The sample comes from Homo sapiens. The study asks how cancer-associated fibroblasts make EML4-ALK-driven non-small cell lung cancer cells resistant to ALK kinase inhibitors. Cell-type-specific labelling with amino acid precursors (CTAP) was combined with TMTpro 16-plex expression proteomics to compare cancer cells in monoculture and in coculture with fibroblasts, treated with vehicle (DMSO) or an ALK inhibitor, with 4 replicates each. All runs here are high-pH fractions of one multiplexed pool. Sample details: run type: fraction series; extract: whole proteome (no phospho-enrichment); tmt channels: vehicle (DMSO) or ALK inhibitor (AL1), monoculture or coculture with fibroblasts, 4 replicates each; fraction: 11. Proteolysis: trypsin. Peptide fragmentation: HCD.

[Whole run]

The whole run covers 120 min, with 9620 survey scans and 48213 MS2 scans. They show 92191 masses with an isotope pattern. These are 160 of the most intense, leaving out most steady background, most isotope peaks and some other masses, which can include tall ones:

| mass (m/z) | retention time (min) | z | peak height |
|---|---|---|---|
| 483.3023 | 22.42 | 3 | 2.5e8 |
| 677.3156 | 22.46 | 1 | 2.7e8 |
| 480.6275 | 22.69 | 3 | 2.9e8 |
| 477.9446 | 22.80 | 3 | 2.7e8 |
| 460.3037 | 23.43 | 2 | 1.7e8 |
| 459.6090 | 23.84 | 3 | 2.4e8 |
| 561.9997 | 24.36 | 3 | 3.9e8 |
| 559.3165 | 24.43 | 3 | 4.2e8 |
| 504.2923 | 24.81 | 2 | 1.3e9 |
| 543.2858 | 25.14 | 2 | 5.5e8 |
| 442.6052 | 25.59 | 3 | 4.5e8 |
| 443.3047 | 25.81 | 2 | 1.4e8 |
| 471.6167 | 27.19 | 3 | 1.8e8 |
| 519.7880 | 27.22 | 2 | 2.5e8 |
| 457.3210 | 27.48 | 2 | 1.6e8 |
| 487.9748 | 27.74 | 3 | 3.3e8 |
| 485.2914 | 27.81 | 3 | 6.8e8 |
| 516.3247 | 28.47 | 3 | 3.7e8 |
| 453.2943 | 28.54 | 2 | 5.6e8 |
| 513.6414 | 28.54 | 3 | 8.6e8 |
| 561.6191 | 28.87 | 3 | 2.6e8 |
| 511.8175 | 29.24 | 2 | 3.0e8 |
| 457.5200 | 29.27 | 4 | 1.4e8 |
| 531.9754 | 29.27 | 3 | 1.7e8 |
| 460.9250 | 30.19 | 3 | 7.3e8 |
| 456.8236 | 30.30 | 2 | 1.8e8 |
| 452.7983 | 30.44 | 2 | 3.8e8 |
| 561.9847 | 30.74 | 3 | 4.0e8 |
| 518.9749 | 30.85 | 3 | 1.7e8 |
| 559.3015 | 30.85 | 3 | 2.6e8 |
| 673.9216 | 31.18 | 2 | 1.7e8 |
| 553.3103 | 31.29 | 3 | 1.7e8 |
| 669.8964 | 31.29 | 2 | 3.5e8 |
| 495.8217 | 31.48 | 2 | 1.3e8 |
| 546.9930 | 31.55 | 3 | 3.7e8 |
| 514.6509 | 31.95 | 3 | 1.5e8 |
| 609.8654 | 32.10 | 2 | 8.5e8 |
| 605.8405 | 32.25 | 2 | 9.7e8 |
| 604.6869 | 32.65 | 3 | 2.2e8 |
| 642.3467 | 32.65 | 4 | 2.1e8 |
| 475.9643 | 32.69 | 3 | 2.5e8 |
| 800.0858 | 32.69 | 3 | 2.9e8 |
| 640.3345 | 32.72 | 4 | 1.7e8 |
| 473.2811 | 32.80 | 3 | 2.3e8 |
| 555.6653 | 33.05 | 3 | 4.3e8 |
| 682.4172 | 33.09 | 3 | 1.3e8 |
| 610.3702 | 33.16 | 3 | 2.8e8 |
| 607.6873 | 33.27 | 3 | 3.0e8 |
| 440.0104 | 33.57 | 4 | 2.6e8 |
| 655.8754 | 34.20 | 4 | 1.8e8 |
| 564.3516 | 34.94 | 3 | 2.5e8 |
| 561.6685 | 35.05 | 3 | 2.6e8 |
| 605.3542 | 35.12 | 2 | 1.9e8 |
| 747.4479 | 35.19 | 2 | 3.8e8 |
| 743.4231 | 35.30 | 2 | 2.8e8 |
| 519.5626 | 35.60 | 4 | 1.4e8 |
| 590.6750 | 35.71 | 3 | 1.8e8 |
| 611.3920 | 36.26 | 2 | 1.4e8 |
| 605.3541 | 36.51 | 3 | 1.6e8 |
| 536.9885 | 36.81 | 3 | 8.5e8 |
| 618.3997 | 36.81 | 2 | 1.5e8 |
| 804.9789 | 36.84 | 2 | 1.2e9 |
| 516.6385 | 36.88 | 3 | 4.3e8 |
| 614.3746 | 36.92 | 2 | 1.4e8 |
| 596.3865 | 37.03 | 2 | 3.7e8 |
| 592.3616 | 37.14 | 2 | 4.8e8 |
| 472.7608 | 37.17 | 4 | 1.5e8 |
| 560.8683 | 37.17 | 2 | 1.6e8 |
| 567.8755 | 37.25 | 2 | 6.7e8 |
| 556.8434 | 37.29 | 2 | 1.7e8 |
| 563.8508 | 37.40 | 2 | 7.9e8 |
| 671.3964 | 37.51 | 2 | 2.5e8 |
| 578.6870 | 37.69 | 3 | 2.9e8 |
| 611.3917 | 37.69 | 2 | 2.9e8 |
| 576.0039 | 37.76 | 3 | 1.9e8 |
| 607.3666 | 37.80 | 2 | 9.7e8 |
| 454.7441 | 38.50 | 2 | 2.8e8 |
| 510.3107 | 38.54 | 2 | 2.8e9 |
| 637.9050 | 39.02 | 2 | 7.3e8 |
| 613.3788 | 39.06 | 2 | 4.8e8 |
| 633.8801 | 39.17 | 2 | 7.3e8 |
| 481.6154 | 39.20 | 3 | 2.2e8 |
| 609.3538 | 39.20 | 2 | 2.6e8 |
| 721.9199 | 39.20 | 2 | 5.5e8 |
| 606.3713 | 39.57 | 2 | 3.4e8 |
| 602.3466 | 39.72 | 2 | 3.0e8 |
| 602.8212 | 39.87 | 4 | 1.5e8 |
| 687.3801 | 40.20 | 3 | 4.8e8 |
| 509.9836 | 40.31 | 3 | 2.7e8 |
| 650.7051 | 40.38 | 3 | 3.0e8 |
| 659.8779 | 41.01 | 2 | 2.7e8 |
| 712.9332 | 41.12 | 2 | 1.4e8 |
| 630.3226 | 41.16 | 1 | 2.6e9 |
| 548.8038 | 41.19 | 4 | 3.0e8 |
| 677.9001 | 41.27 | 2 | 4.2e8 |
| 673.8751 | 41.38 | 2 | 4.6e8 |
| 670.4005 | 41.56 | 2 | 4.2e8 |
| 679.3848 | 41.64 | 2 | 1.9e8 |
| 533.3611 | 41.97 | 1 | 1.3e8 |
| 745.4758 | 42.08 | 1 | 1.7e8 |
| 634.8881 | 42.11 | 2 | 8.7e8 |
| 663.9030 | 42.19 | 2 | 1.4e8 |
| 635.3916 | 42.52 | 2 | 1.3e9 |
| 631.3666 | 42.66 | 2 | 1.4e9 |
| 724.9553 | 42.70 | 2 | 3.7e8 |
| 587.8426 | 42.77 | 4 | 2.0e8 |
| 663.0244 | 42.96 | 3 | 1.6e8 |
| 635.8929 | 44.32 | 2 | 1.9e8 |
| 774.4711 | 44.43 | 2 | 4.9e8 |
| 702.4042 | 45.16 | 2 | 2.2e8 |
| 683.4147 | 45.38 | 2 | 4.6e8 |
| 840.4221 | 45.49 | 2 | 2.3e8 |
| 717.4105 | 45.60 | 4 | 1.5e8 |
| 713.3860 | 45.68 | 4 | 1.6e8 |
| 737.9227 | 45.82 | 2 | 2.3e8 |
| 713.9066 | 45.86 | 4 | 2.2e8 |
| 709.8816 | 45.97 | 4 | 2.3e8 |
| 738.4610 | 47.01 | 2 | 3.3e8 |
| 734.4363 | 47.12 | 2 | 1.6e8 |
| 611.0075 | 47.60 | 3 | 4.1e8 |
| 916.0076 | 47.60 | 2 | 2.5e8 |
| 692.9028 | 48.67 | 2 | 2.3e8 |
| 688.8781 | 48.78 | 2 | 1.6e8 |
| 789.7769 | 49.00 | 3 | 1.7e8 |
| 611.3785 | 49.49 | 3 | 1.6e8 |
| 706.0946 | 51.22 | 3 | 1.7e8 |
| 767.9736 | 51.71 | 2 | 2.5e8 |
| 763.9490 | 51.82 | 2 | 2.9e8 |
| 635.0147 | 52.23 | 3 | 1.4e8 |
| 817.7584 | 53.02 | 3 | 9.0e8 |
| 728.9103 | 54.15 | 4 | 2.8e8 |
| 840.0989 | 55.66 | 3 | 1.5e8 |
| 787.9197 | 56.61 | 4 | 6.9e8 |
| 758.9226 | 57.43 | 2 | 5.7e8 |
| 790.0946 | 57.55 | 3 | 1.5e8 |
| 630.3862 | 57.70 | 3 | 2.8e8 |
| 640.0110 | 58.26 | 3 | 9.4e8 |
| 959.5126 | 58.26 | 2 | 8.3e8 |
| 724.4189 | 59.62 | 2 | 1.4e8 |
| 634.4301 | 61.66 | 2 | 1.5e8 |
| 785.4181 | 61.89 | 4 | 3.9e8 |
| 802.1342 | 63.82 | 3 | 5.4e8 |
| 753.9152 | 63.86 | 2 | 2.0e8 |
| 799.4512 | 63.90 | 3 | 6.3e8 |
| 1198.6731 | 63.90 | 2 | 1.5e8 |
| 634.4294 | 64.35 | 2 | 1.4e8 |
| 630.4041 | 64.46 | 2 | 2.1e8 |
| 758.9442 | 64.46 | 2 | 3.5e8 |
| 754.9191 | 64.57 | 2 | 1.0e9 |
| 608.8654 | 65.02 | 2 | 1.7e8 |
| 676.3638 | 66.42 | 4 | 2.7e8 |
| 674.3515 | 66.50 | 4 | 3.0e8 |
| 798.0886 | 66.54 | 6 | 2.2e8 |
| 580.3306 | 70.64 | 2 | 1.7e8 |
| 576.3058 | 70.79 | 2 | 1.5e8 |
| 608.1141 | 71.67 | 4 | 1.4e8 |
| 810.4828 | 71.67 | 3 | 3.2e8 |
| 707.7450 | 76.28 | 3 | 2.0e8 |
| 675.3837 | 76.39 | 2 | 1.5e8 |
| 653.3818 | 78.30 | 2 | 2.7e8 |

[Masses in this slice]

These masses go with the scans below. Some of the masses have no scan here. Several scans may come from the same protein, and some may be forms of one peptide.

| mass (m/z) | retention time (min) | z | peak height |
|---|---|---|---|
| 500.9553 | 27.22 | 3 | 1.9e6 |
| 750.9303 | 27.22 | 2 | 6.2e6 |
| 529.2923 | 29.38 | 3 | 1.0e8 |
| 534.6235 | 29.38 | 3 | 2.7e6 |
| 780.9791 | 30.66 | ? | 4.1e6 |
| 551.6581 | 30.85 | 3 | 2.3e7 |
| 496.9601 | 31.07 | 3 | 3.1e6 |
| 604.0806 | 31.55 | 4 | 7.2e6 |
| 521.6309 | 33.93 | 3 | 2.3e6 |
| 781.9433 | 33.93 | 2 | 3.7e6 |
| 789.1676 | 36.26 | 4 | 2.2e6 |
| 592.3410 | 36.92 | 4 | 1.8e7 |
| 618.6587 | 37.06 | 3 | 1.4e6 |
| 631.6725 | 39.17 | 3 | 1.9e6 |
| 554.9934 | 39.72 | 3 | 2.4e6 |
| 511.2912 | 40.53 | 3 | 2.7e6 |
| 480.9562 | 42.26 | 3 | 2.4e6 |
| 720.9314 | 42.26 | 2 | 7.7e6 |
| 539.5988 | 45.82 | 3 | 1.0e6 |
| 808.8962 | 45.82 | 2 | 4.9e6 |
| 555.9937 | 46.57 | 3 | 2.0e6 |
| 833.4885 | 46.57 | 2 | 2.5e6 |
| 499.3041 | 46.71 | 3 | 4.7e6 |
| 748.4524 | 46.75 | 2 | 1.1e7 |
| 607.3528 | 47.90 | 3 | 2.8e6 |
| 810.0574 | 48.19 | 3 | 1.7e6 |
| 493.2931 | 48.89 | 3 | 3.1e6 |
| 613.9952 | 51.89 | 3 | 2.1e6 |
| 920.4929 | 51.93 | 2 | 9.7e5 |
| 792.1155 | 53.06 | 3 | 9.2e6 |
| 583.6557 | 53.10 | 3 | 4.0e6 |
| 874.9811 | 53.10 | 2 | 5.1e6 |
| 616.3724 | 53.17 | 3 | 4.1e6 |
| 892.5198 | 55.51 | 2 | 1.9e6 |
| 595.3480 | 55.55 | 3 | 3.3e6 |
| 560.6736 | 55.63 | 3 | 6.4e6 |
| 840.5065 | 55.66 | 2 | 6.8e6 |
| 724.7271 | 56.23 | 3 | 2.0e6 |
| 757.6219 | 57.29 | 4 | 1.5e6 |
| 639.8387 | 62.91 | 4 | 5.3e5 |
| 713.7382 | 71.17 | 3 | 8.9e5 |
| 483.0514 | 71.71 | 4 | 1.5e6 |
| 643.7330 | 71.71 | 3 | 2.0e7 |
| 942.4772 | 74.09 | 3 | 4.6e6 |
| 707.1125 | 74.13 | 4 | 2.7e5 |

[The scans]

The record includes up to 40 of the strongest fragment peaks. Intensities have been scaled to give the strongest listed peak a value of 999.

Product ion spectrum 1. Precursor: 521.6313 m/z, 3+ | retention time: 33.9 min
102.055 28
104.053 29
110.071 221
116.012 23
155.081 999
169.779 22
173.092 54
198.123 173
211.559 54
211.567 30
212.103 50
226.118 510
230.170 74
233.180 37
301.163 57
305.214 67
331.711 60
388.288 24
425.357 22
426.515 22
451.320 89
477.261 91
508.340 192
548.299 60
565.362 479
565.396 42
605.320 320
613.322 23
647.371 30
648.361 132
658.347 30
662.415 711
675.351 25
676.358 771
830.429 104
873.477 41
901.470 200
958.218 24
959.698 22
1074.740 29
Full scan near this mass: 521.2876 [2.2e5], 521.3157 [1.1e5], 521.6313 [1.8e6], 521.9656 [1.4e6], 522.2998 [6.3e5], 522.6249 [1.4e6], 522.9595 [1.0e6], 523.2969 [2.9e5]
Matched peaks:
155.081,internal PG
212.103,internal PGG
226.118,internal GAP
305.214,whole tag
331.711,y4++
451.320,y1
477.261,b2
508.340,y2
548.299,b3
565.362,y3
605.320,b4
648.361,a5
658.347,b5-H2O
662.415,y4
676.358,b5
830.429,b7
873.477,a8
901.470,b8
First choice: [+304.2071]-GDAGAPGAPGGK[+304.2071] (confidence 0.99)

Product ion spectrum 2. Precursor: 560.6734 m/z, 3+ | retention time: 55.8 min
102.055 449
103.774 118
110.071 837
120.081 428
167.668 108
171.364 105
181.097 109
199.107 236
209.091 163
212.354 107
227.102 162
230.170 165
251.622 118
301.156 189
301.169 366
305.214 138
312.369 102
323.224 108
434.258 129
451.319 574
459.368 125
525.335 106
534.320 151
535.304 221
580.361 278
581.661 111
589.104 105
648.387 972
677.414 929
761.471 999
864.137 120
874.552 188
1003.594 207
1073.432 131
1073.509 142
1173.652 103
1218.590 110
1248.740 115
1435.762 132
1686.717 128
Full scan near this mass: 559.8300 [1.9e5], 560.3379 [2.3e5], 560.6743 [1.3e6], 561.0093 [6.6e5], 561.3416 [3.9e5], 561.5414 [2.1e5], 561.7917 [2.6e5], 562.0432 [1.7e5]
Matched peaks:
102.055,E immonium
199.107,internal EP-CO
209.091,internal EP-H2O
227.102,internal EP
305.214,whole tag
434.258,b1
451.319,y1
535.304,b2
580.361,y2
648.387,b3
677.414,y3
761.471,b4
874.552,b5
1003.594,b6
First choice: [+304.2071]-ETLIIEPEK[+304.2071] (confidence 0.99)

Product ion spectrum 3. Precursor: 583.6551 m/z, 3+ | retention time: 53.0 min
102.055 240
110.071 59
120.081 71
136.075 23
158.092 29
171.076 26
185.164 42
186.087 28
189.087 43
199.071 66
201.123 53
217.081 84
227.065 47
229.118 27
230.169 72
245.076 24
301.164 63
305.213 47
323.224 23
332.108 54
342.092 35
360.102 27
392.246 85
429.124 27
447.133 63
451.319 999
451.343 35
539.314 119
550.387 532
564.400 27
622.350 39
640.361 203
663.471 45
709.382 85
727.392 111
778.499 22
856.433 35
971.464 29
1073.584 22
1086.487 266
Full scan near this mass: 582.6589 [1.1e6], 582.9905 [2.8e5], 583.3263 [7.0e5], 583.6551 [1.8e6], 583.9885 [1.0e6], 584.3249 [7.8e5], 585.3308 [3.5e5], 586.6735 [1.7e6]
Matched peaks:
102.055,E immonium
120.081,F immonium
171.076,internal TS-H2O
189.087,internal TS
199.071,internal SE-H2O
201.123,internal DL-CO
217.081,internal SE
227.065,internal ED-H2O
229.118,internal DL
245.076,internal ED
305.213,whole tag
332.108,internal SED
342.092,internal EDD-H2O
360.102,internal EDD
392.246,b1
447.133,internal SEDD
451.319,y1
539.314,b2
550.387,y2
622.350,b3-H2O
640.361,b3
663.471,y3
709.382,b4-H2O
727.392,b4
778.499,y4
856.433,b5
971.464,b6
1086.487,b7
First choice: [+304.2071]-SFTSEDDLVK[+304.2071] (confidence 0.99)

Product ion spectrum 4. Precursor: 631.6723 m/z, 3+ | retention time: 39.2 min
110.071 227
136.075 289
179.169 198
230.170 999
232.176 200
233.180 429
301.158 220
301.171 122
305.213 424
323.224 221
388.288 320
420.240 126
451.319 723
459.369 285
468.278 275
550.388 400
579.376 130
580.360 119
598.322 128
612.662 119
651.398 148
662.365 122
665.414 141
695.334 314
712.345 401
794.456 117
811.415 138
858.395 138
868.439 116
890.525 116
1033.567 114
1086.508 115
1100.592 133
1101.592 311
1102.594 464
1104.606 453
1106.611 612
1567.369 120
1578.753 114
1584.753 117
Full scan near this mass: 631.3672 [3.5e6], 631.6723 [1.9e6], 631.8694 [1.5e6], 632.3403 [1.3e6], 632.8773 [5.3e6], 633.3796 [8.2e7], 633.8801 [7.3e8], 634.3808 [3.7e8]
Matched peaks:
136.075,Y immonium
305.213,whole tag
451.319,y1
580.360,y2
651.398,y3
695.334,b3
858.395,b4
1086.508,b6
First choice: [+304.2071]-C[+57.0215]TEYLDRAEK[+304.2071] (confidence 0.99)

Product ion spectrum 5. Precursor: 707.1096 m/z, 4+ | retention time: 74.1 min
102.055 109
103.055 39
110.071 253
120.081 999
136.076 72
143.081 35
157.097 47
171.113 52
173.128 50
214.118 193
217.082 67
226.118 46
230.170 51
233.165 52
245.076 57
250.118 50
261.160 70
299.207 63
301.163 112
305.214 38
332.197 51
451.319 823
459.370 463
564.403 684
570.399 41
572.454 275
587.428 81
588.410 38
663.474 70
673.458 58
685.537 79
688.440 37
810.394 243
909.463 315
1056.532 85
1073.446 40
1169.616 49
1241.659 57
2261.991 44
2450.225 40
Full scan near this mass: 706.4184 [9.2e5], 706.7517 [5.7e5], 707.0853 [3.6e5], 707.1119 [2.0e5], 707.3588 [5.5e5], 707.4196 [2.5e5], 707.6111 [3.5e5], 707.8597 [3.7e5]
Matched peaks:
102.055,E immonium
120.081,F immonium
143.081,internal AA
171.113,internal AV
217.082,internal DT
233.165,internal FL-CO
245.076,internal DE
261.160,internal FL
305.214,whole tag
332.197,internal FLA
451.319,y1
564.403,y2
663.474,y3
810.394,b5
909.463,b6
1056.532,b7
1169.616,b8
First choice: [+304.2071]-FDDGAVFLAAC[+57.0215]SSGDTDEVLK[+304.2071] (confidence 0.90)

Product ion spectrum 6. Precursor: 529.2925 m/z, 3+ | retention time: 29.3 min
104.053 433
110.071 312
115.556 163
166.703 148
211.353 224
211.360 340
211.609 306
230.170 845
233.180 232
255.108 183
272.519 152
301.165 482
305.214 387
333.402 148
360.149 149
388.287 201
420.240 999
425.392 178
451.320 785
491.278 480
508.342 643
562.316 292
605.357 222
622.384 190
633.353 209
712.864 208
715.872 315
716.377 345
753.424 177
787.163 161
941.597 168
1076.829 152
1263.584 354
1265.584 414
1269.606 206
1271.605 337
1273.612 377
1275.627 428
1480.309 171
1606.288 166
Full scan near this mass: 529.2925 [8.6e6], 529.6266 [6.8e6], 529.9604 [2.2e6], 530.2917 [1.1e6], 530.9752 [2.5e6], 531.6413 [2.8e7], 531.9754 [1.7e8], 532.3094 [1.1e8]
Matched peaks:
104.053,M immonium
305.214,whole tag
420.240,b1
451.320,y1
491.278,b2
508.342,y2
562.316,b3
605.357,y3-NH3
622.384,y3
753.424,y4
First choice: [+304.2071]-DAARDMNGK[+304.2071] (confidence 0.99)

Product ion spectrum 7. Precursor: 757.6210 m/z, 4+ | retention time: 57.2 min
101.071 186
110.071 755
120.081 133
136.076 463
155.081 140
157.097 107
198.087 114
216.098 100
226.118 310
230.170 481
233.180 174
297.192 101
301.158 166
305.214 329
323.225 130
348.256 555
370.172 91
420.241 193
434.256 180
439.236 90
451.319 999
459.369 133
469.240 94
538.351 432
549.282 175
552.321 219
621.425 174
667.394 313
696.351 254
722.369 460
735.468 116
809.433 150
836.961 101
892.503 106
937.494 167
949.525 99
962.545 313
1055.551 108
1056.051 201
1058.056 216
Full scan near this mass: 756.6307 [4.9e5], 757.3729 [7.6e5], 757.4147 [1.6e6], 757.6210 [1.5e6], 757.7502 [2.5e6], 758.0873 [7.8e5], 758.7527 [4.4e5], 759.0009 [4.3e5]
Matched peaks:
101.071,Q immonium
110.071,H immonium
120.081,F immonium
136.076,Y immonium
155.081,internal GP
226.118,internal PQ
305.214,whole tag
434.256,b1
451.319,y1
538.351,y2
549.282,b2
667.394,y3
696.351,b3
809.433,b4
892.503,y5
937.494,b5
949.525,y6
First choice: [+304.2071]-EDFLQLHEDWHYC[+57.0215]GPQESK[+304.2071] selected as M+1 (confidence 0.99)

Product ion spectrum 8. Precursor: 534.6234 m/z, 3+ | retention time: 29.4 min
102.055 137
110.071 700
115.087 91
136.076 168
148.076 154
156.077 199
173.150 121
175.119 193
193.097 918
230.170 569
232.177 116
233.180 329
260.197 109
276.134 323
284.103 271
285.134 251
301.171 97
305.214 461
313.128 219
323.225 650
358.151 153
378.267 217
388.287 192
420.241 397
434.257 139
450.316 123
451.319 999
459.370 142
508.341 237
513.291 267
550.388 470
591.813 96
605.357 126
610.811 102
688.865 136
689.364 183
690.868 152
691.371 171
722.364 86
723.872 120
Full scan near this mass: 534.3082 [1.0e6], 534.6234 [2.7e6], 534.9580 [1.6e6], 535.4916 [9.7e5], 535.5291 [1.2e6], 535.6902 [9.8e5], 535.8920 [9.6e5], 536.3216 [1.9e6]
Against scan 6, this peptide measures about 15.99 Da heavier. Shared peaks include scan 6's b1, y1 and y2.
Matched peaks:
305.214,whole tag
420.241,b1
451.319,y1
508.341,y2
513.291,p-CH4SO+++
591.813,y8++
605.357,y3-NH3
First choice: [+304.2071]-DAARDM[+15.9949]NGK[+304.2071] (confidence 0.90)

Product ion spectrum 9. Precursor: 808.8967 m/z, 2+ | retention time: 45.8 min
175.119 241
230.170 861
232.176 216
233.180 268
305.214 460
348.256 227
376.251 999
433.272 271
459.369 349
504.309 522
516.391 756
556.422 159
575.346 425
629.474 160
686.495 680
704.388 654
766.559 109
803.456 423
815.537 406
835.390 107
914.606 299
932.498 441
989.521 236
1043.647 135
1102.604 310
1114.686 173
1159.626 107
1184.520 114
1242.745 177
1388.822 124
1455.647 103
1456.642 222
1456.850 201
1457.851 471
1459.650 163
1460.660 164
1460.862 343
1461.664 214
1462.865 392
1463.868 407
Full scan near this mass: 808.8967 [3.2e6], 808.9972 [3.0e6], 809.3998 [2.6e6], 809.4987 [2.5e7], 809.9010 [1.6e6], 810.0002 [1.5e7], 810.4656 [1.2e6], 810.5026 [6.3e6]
Matched peaks:
175.119,y1
305.214,whole tag
433.272,b1
835.390,y6
1184.520,y9
First choice: [+304.2071]-QGYENLC[+57.0215]C[+57.0215]LR (confidence 0.90)

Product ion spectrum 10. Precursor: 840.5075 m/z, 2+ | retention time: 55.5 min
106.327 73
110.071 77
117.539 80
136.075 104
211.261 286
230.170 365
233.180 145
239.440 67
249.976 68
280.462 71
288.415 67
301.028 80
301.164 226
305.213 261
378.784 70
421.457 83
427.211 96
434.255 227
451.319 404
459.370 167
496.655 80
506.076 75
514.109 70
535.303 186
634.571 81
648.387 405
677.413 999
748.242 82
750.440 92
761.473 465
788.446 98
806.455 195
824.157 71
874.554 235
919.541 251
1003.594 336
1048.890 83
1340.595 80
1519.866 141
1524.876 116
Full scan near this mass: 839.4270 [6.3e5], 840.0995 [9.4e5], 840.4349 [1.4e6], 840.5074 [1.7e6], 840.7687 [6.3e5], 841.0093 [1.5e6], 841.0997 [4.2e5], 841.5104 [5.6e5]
Same neutral mass as scan 2, in a different charge state and at about the same time. The peaks in common include that scan's b1, b2, b3, b4, b5, b6, y1 and y3.
Matched peaks:
305.213,whole tag
434.255,b1
451.319,y1
535.303,b2
648.387,b3
677.413,y3
761.473,b4
788.446,y4-H2O
806.455,y4
874.554,b5
919.541,y5
1003.594,b6
First choice: [+304.2071]-ETLIIEPEK[+304.2071] (confidence 0.99)

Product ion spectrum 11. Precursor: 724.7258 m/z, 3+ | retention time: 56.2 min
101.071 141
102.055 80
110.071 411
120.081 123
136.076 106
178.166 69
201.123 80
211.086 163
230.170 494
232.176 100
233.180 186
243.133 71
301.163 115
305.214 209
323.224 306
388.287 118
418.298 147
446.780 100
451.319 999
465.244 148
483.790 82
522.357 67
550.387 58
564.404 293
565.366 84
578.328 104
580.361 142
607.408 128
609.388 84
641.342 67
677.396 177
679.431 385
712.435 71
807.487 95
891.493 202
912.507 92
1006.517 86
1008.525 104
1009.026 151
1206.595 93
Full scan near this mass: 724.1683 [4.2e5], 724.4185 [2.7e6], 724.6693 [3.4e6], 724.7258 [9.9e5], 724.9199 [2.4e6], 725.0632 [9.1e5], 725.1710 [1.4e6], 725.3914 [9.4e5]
Matched peaks:
102.055,E immonium
305.214,whole tag
451.319,y1
465.244,b1
483.790,y5++
578.328,b2
580.361,y2
641.342,y8++
677.396,b3
679.431,y3
891.493,b5
1206.595,b8
First choice: [+304.2071]-C[+57.0215]LVVDEADRMVEK[+304.2071] (confidence 0.99)

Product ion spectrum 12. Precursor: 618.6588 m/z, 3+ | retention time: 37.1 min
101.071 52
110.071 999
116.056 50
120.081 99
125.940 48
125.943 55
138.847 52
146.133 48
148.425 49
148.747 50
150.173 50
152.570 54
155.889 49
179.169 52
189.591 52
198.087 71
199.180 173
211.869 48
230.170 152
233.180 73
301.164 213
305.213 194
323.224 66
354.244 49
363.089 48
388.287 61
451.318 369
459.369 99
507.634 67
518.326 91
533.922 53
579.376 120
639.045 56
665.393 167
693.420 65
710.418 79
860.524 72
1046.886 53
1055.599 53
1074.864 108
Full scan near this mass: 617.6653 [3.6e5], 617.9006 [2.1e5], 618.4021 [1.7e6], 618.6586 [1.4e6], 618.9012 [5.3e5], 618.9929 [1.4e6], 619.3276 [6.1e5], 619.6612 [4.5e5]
Matched peaks:
101.071,Q immonium
110.071,H immonium
120.081,F immonium
305.213,whole tag
451.318,y1
518.326,b2
579.376,y2
665.393,b3
693.420,y3
First choice: [+304.2071]-VNFHEDDNQK[+304.2071] (confidence 0.60)

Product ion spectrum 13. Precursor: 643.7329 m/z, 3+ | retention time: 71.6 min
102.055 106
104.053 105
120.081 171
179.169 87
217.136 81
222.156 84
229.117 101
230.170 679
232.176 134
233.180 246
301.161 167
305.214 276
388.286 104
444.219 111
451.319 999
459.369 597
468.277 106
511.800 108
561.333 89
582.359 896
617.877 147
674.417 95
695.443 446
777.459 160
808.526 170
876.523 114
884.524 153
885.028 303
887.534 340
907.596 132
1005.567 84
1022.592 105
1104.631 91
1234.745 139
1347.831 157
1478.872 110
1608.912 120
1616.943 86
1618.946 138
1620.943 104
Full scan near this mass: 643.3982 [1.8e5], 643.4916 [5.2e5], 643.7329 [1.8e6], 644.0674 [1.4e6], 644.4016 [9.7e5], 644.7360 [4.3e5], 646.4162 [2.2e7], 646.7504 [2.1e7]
Matched peaks:
102.055,E immonium
104.053,M immonium
229.117,internal VE
305.214,whole tag
451.319,y1
468.277,b1
511.800,b6++
561.333,b7++
582.359,y2
617.877,b8++
674.417,b9++
695.443,y3
777.459,b4-NH3
808.526,y4
876.523,b5-NH3
907.596,y5
1005.567,b6-NH3
1022.592,b6
1104.631,b7-NH3
1234.745,b8
1347.831,b9
1478.872,b10
First choice: [+304.2071]-YGRIVEVLLMK[+304.2071] (confidence 0.99)

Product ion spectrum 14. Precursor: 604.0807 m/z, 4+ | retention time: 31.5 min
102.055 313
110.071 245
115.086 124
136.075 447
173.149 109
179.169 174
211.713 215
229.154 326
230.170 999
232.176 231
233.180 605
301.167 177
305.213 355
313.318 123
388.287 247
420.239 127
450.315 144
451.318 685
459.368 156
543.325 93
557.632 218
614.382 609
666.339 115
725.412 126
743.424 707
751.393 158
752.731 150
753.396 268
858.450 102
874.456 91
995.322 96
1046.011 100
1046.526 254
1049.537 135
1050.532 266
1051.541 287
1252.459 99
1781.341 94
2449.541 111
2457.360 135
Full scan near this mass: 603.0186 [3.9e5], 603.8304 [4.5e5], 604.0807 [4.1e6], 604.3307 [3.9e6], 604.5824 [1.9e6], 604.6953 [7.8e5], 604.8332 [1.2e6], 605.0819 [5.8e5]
Matched peaks:
102.055,E immonium
136.075,Y immonium
305.213,whole tag
451.318,y1
557.632,b9+++
614.382,y2
666.339,y8++
725.412,y3-H2O
743.424,y3
858.450,y4
First choice: [+304.2071]-K[+304.2071]ESETSREDEYK[+304.2071] (confidence 0.90)

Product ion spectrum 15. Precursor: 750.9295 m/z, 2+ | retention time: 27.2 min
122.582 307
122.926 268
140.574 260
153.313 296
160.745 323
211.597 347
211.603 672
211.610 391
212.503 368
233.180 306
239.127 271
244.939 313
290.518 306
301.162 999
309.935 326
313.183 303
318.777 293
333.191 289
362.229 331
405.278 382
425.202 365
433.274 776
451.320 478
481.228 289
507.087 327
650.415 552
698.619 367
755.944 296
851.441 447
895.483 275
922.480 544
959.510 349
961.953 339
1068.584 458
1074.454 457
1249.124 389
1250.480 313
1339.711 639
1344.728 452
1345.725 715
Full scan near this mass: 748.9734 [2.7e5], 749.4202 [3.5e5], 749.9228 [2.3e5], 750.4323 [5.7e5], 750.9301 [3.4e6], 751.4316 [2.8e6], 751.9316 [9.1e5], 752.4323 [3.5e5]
Matched peaks:
405.278,a1
433.274,b1
451.320,y1
650.415,y3
851.441,b5
922.480,b6
1068.584,y7
First choice: [+304.2071]-QSTTEAQK[+304.2071] (confidence 0.90)

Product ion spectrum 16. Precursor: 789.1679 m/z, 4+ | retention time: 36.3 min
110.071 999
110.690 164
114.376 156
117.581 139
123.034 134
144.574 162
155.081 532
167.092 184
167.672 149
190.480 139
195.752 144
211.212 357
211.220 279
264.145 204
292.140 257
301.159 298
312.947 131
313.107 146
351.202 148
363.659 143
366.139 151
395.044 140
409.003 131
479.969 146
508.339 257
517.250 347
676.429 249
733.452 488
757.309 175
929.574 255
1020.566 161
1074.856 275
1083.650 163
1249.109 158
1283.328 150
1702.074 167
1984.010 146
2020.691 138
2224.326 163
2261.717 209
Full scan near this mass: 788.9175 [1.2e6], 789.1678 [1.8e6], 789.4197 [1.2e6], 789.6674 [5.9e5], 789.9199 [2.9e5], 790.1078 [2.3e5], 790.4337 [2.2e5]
Matched peaks:
110.071,H immonium
292.140,internal PGH
351.202,internal PGPV
508.339,y2
517.250,internal PGAPGH
676.429,y4
733.452,y5
929.574,y7
1083.650,y9
First choice: [+304.2071]-GDRGENGSPGAPGAPGHPGPPGPVGPAGK[+304.2071] selected as M+1 (confidence 0.55)

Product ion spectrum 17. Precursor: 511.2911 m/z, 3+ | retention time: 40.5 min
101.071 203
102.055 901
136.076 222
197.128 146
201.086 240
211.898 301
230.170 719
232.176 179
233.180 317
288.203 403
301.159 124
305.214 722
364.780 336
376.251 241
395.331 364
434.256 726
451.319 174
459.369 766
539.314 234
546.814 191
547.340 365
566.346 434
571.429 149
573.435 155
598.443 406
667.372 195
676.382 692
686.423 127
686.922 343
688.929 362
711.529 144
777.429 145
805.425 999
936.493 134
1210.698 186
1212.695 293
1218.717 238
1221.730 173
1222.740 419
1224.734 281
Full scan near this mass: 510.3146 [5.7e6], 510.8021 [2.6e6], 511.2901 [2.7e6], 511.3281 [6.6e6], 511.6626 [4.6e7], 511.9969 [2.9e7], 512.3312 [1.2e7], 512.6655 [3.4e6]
Matched peaks:
101.071,Q immonium
102.055,E immonium
136.076,Y immonium
305.214,whole tag
376.251,b1
451.319,y1
539.314,b2
566.346,y2
667.372,b3
777.429,y4-NH3
First choice: [+304.2071]-AYQAEVDK[+304.2071] (confidence 0.90)

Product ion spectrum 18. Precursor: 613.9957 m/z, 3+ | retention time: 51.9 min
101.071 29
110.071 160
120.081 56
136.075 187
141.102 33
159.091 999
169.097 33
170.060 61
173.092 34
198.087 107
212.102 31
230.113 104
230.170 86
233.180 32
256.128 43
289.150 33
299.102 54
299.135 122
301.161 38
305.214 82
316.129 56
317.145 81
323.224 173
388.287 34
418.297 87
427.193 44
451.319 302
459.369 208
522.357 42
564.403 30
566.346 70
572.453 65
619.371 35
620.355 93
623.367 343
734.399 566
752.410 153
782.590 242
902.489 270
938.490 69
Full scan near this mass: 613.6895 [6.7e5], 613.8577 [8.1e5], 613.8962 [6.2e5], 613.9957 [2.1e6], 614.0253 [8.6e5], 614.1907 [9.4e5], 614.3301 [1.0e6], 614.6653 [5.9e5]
Matched peaks:
141.102,internal PA-CO
159.091,W immonium
169.097,internal PA
212.102,internal NP
305.214,whole tag
316.129,internal WE
418.297,b1
451.319,y1
566.346,y2
620.355,b3
623.367,y3
734.399,b4
752.410,y4
902.489,b6
938.490,y5
First choice: [+304.2071]-LSDNPAWEGDK[+304.2071] (confidence 0.99)

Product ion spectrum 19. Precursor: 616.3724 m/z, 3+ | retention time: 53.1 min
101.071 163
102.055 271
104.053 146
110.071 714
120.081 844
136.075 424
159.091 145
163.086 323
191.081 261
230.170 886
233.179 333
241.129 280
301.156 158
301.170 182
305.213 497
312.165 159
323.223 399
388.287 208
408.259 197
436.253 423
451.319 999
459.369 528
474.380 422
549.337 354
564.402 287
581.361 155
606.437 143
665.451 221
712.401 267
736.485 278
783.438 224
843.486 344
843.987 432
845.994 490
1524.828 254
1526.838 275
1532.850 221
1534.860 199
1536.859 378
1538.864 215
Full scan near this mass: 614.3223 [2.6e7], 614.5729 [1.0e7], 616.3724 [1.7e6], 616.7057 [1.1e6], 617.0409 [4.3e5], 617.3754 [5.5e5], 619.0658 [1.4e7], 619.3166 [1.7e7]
Matched peaks:
104.053,M immonium
136.075,Y immonium
305.213,whole tag
408.259,a1
436.253,b1
451.319,y1
549.337,b2
564.402,y2
665.451,y3
712.401,b3
736.485,y4
783.438,b4
First choice: [+304.2071]-MLYAATRATLK[+304.2071] (confidence 0.99)

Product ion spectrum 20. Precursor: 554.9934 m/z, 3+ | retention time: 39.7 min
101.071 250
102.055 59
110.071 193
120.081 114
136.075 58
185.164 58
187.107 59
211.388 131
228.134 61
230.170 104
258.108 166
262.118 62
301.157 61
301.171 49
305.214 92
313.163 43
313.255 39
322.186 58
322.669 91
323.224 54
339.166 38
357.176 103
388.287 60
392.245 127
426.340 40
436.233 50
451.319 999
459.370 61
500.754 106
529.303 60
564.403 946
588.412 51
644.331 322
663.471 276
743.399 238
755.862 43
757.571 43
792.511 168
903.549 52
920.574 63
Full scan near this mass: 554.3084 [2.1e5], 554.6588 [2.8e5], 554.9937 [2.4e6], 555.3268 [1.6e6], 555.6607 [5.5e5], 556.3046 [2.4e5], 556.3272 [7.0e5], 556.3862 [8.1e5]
Matched peaks:
101.071,Q immonium
102.055,E immonium
110.071,H immonium
228.134,internal VQ
258.108,internal QE
305.214,whole tag
322.669,b3++
339.166,internal VQE-H2O
357.176,internal VQE
392.245,b1
436.233,b5++
451.319,y1
500.754,b6++
529.303,b2
564.403,y2
644.331,b3
663.471,y3
743.399,b4
792.511,y4
903.549,y5-NH3
920.574,y5
First choice: [+304.2071]-SHDVQEVLK[+304.2071] (confidence 0.99)

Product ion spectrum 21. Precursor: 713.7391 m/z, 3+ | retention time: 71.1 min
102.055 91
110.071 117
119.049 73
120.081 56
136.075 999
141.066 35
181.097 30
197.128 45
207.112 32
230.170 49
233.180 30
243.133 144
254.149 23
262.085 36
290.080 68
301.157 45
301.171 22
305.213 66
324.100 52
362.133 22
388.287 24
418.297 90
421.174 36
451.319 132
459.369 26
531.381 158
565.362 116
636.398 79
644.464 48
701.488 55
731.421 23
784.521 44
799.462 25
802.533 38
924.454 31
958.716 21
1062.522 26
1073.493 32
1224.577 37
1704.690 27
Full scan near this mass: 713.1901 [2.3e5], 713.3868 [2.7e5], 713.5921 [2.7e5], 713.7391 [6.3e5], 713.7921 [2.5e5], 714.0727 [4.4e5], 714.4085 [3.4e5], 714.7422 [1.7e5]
Matched peaks:
102.055,E immonium
110.071,H immonium
136.075,Y immonium
243.133,y2-H2O
262.085,internal C[+57.0215]E-CO
290.080,internal C[+57.0215]E
305.213,whole tag
324.100,internal YC[+57.0215]
418.297,b1
421.174,y3
531.381,b2
644.464,b3
701.488,b4
784.521,b5-H2O
802.533,b5
924.454,y7
1224.577,y9
First choice: [+304.2071]-LLIGTLYHRALYC[+57.0215]EL (confidence 0.99)

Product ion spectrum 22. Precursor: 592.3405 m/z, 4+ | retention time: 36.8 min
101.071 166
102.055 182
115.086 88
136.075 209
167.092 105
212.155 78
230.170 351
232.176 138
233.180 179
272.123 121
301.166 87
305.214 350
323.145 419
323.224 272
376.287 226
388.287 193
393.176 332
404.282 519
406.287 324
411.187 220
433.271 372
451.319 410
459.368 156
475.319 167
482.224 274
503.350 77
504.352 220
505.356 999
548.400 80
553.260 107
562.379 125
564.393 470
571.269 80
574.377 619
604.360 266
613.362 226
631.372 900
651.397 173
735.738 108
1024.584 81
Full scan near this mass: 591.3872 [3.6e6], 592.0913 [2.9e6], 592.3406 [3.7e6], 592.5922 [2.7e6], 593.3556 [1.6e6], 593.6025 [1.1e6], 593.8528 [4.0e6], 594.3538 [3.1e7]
Matched peaks:
101.071,Q immonium
102.055,E immonium
305.214,whole tag
376.287,a1
404.282,b1
451.319,y1
475.319,b2
604.360,b3
651.397,y3
First choice: [+304.2071]-VAEQERTAQQLRAEK[+304.2071] selected as M+1 (confidence 0.60)

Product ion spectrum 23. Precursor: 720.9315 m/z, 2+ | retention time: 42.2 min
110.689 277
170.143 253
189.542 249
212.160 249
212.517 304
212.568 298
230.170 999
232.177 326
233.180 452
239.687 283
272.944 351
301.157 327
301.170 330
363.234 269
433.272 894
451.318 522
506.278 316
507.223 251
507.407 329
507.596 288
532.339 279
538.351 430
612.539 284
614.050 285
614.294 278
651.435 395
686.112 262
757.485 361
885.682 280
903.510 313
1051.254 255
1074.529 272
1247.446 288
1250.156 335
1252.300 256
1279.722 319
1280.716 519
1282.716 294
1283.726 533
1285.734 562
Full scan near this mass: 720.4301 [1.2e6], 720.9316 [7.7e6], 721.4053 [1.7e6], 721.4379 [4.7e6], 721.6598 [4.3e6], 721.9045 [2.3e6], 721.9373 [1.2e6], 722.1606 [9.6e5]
Matched peaks:
433.272,b1
451.318,y1
532.339,b2
538.351,y2
651.435,y3
903.510,b5
First choice: [+304.2071]-QVEELSK[+304.2071] (confidence 0.98)

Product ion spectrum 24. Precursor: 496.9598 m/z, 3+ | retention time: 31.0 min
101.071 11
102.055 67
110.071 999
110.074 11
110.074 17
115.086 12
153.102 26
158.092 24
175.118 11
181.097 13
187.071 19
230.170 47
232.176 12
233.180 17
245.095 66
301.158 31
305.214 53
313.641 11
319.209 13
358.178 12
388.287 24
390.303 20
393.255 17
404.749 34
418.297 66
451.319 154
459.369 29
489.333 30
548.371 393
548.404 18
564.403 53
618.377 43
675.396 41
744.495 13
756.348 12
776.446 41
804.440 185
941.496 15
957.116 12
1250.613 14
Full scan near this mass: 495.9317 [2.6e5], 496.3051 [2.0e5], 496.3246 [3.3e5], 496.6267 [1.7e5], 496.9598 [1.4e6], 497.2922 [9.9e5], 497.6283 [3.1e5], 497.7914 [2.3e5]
Matched peaks:
102.055,E immonium
110.071,H immonium
187.071,internal EG
305.214,whole tag
390.303,a1
418.297,b1
451.319,y1
489.333,b2
548.371,y2
618.377,b3
675.396,b4
776.446,a5
804.440,b5
941.496,b6
First choice: [+304.2071]-IAEGEHPK[+304.2071] (confidence 0.99)

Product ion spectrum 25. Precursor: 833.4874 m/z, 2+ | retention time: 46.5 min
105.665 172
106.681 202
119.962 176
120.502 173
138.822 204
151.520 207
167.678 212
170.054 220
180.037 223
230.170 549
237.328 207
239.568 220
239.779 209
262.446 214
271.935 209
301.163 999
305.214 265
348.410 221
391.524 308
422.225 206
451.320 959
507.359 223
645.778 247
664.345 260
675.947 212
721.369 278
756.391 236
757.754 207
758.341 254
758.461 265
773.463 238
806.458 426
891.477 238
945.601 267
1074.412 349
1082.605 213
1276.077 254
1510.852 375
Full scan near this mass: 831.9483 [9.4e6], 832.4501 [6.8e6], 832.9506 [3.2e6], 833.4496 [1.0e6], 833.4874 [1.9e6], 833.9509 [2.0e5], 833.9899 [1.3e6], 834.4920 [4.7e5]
Matched peaks:
305.214,whole tag
451.320,y1
664.345,b3
721.369,b4
758.461,y4-NH3
891.477,b6
945.601,y6
First choice: [+304.2071]-TEEGLGPNIK[+304.2071] (confidence 0.90)

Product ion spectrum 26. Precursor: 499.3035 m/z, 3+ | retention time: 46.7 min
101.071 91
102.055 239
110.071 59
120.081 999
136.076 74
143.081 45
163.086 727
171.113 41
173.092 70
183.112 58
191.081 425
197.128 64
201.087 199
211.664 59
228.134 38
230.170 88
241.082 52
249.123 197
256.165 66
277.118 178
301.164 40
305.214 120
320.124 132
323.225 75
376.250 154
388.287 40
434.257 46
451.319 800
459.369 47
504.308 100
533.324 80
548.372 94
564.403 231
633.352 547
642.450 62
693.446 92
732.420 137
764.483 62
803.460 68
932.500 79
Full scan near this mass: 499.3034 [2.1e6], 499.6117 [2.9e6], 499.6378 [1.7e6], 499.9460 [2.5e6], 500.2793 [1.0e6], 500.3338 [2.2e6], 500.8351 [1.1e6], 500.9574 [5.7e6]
Matched peaks:
101.071,Q immonium
102.055,E immonium
305.214,whole tag
376.250,b1
451.319,y1
504.308,b2
564.403,y2
633.352,b3
693.446,y3
732.420,b4
764.483,y4
803.460,b5
932.500,b6
First choice: [+304.2071]-AQEVAELK[+304.2071] (confidence 0.99)

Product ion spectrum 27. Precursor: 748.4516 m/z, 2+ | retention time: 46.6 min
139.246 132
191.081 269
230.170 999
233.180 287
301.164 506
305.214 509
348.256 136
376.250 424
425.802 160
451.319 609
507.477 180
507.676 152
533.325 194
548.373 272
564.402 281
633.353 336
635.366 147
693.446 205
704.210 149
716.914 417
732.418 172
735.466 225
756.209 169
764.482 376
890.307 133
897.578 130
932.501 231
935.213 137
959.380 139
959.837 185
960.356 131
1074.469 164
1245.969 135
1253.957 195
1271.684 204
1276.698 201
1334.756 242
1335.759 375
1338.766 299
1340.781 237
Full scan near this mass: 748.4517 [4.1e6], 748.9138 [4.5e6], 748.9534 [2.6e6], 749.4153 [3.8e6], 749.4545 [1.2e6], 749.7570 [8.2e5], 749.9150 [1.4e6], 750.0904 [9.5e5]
Same neutral mass as scan 26, at another charge and at about the same time. The peaks in common include scan 26's b1, b3, b4, b6, y1, y2, y3 and y4.
Matched peaks:
305.214,whole tag
348.256,a1
376.250,b1
451.319,y1
564.402,y2
633.353,b3
693.446,y3
732.418,b4
764.482,y4
932.501,b6
First choice: [+304.2071]-AQEVAELK[+304.2071] (confidence 0.99)

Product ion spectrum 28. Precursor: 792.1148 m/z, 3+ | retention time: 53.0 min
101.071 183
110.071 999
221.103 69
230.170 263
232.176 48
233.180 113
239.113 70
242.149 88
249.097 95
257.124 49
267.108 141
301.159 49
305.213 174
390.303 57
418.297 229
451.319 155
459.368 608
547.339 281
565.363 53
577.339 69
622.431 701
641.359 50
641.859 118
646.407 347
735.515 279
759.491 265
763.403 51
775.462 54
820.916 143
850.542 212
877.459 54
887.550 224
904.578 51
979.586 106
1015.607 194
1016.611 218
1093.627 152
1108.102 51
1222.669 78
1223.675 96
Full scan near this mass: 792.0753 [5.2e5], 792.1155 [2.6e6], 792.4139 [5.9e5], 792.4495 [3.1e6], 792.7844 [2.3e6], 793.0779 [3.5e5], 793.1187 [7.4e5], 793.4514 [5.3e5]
Matched peaks:
101.071,Q immonium
110.071,H immonium
305.213,whole tag
451.319,y1
641.359,b8++
1015.607,b6
1016.611,b6 isotope
1093.627,y6
First choice: [+304.2071]-VNREIVEHMVQHFK[+304.2071] (confidence 0.60)

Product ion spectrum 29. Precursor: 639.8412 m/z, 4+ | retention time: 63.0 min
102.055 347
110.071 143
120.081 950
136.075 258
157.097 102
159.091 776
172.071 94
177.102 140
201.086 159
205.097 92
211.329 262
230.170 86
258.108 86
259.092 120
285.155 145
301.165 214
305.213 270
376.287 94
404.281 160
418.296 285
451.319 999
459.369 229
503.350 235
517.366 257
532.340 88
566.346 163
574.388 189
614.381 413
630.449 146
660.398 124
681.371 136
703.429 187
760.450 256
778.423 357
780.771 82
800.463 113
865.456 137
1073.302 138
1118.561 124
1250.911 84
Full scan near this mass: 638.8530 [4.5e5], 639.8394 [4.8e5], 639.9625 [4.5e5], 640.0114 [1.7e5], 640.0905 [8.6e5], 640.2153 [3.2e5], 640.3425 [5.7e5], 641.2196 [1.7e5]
Matched peaks:
102.055,E immonium
120.081,F immonium
172.071,internal NG
177.102,internal GF-CO
201.086,internal AE
205.097,internal GF
258.108,internal AEG
285.155,internal NGI
305.213,whole tag
376.287,a1
404.281,b1
451.319,y1
503.350,b2
566.346,y2
574.388,b3
681.371,y3
703.429,b4
760.450,b5
778.423,y4
865.456,y5
First choice: [+304.2071]-VVAEGFDSANGINISPDDK[+304.2071] (confidence 0.99)

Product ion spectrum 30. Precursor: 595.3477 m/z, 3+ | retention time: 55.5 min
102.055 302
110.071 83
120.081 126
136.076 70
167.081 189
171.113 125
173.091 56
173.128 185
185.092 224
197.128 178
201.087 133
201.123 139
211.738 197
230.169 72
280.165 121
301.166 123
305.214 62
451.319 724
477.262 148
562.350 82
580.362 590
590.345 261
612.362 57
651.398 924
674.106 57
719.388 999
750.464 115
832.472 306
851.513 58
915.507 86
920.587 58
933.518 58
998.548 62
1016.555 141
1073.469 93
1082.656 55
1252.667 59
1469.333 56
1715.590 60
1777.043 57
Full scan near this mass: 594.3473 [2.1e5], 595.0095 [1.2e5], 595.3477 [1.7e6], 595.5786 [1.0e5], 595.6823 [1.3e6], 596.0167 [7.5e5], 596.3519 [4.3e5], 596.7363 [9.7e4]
Matched peaks:
102.055,E immonium
171.113,internal VA
173.091,internal AE-CO
173.128,internal TV-CO
201.087,internal AE
201.123,internal TV
305.214,whole tag
451.319,y1
477.262,b2
562.350,a3
580.362,y2
590.345,b3
651.398,y3
719.388,b4
750.464,y4
832.472,b5
851.513,y5
915.507,b6-H2O
933.518,b6
1016.555,b7-H2O
First choice: [+304.2071]-GDLELTTVAEK[+304.2071] (confidence 0.99)

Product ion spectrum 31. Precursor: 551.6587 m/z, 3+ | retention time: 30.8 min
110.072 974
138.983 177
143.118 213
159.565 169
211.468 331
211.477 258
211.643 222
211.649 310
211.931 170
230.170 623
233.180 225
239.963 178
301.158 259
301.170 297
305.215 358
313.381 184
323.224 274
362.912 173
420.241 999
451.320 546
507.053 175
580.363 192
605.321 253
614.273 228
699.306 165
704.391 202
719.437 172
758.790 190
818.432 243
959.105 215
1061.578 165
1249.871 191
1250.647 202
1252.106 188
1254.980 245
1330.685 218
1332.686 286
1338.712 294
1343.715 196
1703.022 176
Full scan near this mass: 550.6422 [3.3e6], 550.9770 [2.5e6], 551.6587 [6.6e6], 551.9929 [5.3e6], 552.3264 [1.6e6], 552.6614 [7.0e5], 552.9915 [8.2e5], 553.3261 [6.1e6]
Matched peaks:
305.215,whole tag
420.241,b1
451.320,y1
580.363,y2
605.321,b3
704.391,b4
719.437,y3-NH3
818.432,b5
First choice: [+304.2071]-DQGVNVREK[+304.2071] (confidence 0.99)

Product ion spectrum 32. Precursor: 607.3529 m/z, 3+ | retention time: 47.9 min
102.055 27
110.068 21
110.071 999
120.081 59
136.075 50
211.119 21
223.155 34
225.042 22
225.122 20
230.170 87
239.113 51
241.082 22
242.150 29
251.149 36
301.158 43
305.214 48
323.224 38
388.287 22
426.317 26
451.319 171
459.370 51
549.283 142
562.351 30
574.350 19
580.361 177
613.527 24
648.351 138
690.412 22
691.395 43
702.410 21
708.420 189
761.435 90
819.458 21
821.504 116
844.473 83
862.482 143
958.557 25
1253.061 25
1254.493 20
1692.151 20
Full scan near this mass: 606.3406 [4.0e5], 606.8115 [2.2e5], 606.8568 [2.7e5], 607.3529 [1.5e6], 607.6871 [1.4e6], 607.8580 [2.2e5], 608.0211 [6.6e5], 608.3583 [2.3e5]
Matched peaks:
102.055,E immonium
110.071,H immonium
211.119,internal TH-CO
223.155,internal HL-CO
239.113,internal TH
242.150,internal LQ
251.149,internal HL
305.214,whole tag
451.319,y1
549.283,b2
562.351,y2-H2O
580.361,y2
648.351,b3
690.412,y3-H2O
691.395,y3-NH3
708.420,y3
761.435,b4
821.504,y4
844.473,b5-H2O
862.482,b5
958.557,y5
First choice: [+304.2071]-EDVITHLQEK[+304.2071] (confidence 0.99)

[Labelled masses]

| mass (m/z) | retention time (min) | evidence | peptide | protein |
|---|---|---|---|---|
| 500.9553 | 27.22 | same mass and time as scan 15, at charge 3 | [+304.2071]-QSTTEAQK[+304.2071] | NUMA1 |
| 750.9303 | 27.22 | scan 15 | [+304.2071]-QSTTEAQK[+304.2071] | NUMA1 |
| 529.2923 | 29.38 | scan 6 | [+304.2071]-DAARDMNGK[+304.2071] | RBMX (or a close relative) |
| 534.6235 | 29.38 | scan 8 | [+304.2071]-DAARDM[+15.9949]NGK[+304.2071] | RBMX (or a close relative) |
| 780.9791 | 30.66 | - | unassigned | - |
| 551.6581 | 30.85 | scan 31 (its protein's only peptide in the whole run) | [+304.2071]-DQGVNVREK[+304.2071] | EPN1 (or a close relative) (rests on one peptide) |
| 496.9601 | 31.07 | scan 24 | [+304.2071]-IAEGEHPK[+304.2071] | STT3B |
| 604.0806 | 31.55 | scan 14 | [+304.2071]-K[+304.2071]ESETSREDEYK[+304.2071] | PPP1R12A |
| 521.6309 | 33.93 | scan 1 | [+304.2071]-GDAGAPGAPGGK[+304.2071] | COL3A1 |
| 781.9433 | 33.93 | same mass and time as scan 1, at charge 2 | [+304.2071]-GDAGAPGAPGGK[+304.2071] | COL3A1 |
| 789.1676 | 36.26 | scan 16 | [+304.2071]-GDRGENGSPGAPGAPGHPGPPGPVGPAGK[+304.2071] selected as M+1 (uncertain) | COL3A1, if the peptide is right |
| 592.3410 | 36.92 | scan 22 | [+304.2071]-VAEQERTAQQLRAEK[+304.2071] selected as M+1 (uncertain) | NUMA1, if the peptide is right |
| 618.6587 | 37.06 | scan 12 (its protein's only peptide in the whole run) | [+304.2071]-VNFHEDDNQK[+304.2071] (uncertain) | IBTK, if the peptide is right (rests on one peptide) |
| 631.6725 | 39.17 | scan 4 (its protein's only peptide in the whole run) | [+304.2071]-C[+57.0215]TEYLDRAEK[+304.2071] | VPS4B (rests on one peptide) |
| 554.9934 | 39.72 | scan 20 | [+304.2071]-SHDVQEVLK[+304.2071] | RBM27 |
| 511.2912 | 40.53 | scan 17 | [+304.2071]-AYQAEVDK[+304.2071] | CLIP2 |
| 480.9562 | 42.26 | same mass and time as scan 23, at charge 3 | [+304.2071]-QVEELSK[+304.2071] | NUMA1 (or a close relative) |
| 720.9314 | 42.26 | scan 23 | [+304.2071]-QVEELSK[+304.2071] | NUMA1 (or a close relative) |
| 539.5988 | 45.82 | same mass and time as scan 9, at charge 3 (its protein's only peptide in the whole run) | [+304.2071]-QGYENLC[+57.0215]C[+57.0215]LR | BUD31 (rests on one peptide) |
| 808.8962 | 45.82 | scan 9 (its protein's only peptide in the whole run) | [+304.2071]-QGYENLC[+57.0215]C[+57.0215]LR | BUD31 (rests on one peptide) |
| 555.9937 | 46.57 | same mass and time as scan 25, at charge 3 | [+304.2071]-TEEGLGPNIK[+304.2071] | STT3B |
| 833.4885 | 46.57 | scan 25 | [+304.2071]-TEEGLGPNIK[+304.2071] | STT3B |
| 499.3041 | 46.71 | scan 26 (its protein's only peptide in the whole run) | [+304.2071]-AQEVAELK[+304.2071] | FTSJ3 (rests on one peptide) |
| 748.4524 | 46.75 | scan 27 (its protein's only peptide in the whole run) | [+304.2071]-AQEVAELK[+304.2071] | FTSJ3 (rests on one peptide) |
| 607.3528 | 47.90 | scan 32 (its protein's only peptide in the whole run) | [+304.2071]-EDVITHLQEK[+304.2071] | GOLGA1 (rests on one peptide) |
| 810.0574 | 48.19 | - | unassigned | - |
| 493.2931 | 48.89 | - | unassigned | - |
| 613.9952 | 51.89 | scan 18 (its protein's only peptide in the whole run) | [+304.2071]-LSDNPAWEGDK[+304.2071] | RTF2 (rests on one peptide) |
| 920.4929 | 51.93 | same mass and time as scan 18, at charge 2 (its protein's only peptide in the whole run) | [+304.2071]-LSDNPAWEGDK[+304.2071] | RTF2 (rests on one peptide) |
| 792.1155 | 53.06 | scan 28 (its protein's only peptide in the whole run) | [+304.2071]-VNREIVEHMVQHFK[+304.2071] (uncertain) | AGO2, if the peptide is right (rests on one peptide) |
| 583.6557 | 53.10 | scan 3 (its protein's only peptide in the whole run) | [+304.2071]-SFTSEDDLVK[+304.2071] | AP3B1 (rests on one peptide) |
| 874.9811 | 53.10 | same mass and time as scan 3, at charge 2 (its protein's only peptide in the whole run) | [+304.2071]-SFTSEDDLVK[+304.2071] | AP3B1 (rests on one peptide) |
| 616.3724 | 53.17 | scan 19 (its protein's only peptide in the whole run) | [+304.2071]-MLYAATRATLK[+304.2071] | TWF1 (rests on one peptide) |
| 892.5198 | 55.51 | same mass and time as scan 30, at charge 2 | [+304.2071]-GDLELTTVAEK[+304.2071] | a variant or close relative of CLIP2 |
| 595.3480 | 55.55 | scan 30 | [+304.2071]-GDLELTTVAEK[+304.2071] | a variant or close relative of CLIP2 |
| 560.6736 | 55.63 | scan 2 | [+304.2071]-ETLIIEPEK[+304.2071] | PPP1R12A |
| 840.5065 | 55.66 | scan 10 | [+304.2071]-ETLIIEPEK[+304.2071] | PPP1R12A |
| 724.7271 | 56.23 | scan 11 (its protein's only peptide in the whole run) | [+304.2071]-C[+57.0215]LVVDEADRMVEK[+304.2071] | DDX24 (rests on one peptide) |
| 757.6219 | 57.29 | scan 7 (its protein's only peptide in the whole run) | [+304.2071]-EDFLQLHEDWHYC[+57.0215]GPQESK[+304.2071] selected as M+1 | POP1 (rests on one peptide) |
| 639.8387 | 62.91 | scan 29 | [+304.2071]-VVAEGFDSANGINISPDDK[+304.2071] | PON2 |
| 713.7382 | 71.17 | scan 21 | [+304.2071]-LLIGTLYHRALYC[+57.0215]EL | PON2 |
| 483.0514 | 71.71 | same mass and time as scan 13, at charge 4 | [+304.2071]-YGRIVEVLLMK[+304.2071] | RBMX (or a close relative) |
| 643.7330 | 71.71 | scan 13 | [+304.2071]-YGRIVEVLLMK[+304.2071] | RBMX (or a close relative) |
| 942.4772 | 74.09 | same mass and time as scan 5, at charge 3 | [+304.2071]-FDDGAVFLAAC[+57.0215]SSGDTDEVLK[+304.2071] | PPP1R12A |
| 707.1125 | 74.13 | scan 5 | [+304.2071]-FDDGAVFLAAC[+57.0215]SSGDTDEVLK[+304.2071] | PPP1R12A |

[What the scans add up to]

- Scans 2, 5, 10 and 14: 3 peptides of Protein phosphatase 1 regulatory subunit 12A (PPP1R12A, O14974). These scans cover residues 38-58, 321-329 and 744-755 of its 1030 residues.
- Scans 6, 8 and 13: 2 peptides of RNA-binding motif protein, X chromosome (RBMX, P38159). These scans cover residues 31-41 and 64-72 of its 391 residues. Each could also come from a close relative.
- Scans 15 and 23: 2 peptides of Nuclear mitotic apparatus protein 1 (NUMA1, Q14980). These scans cover residues 1550-1556 and 2025-2032 of its 2115 residues. 1 of the peptides could also come from a close relative. Scan 22 may belong here too.
- Scans 17 and 30: 2 peptides of CAP-Gly domain-containing linker protein 2 (CLIP2, Q9UDT6) or of its close relatives.
- Scans 21 and 29: 2 peptides of Serum paraoxonase/arylesterase 2 (PON2, Q15165). These scans cover residues 214-232 and 340-354 of its 354 residues.
- Scans 24 and 25: 2 peptides of Dolichyl-diphosphooligosaccharide--protein glycosyltransferase subunit STT3B (STT3B, Q8TCJ2). These scans cover residues 527-536 and 681-688 of its 826 residues.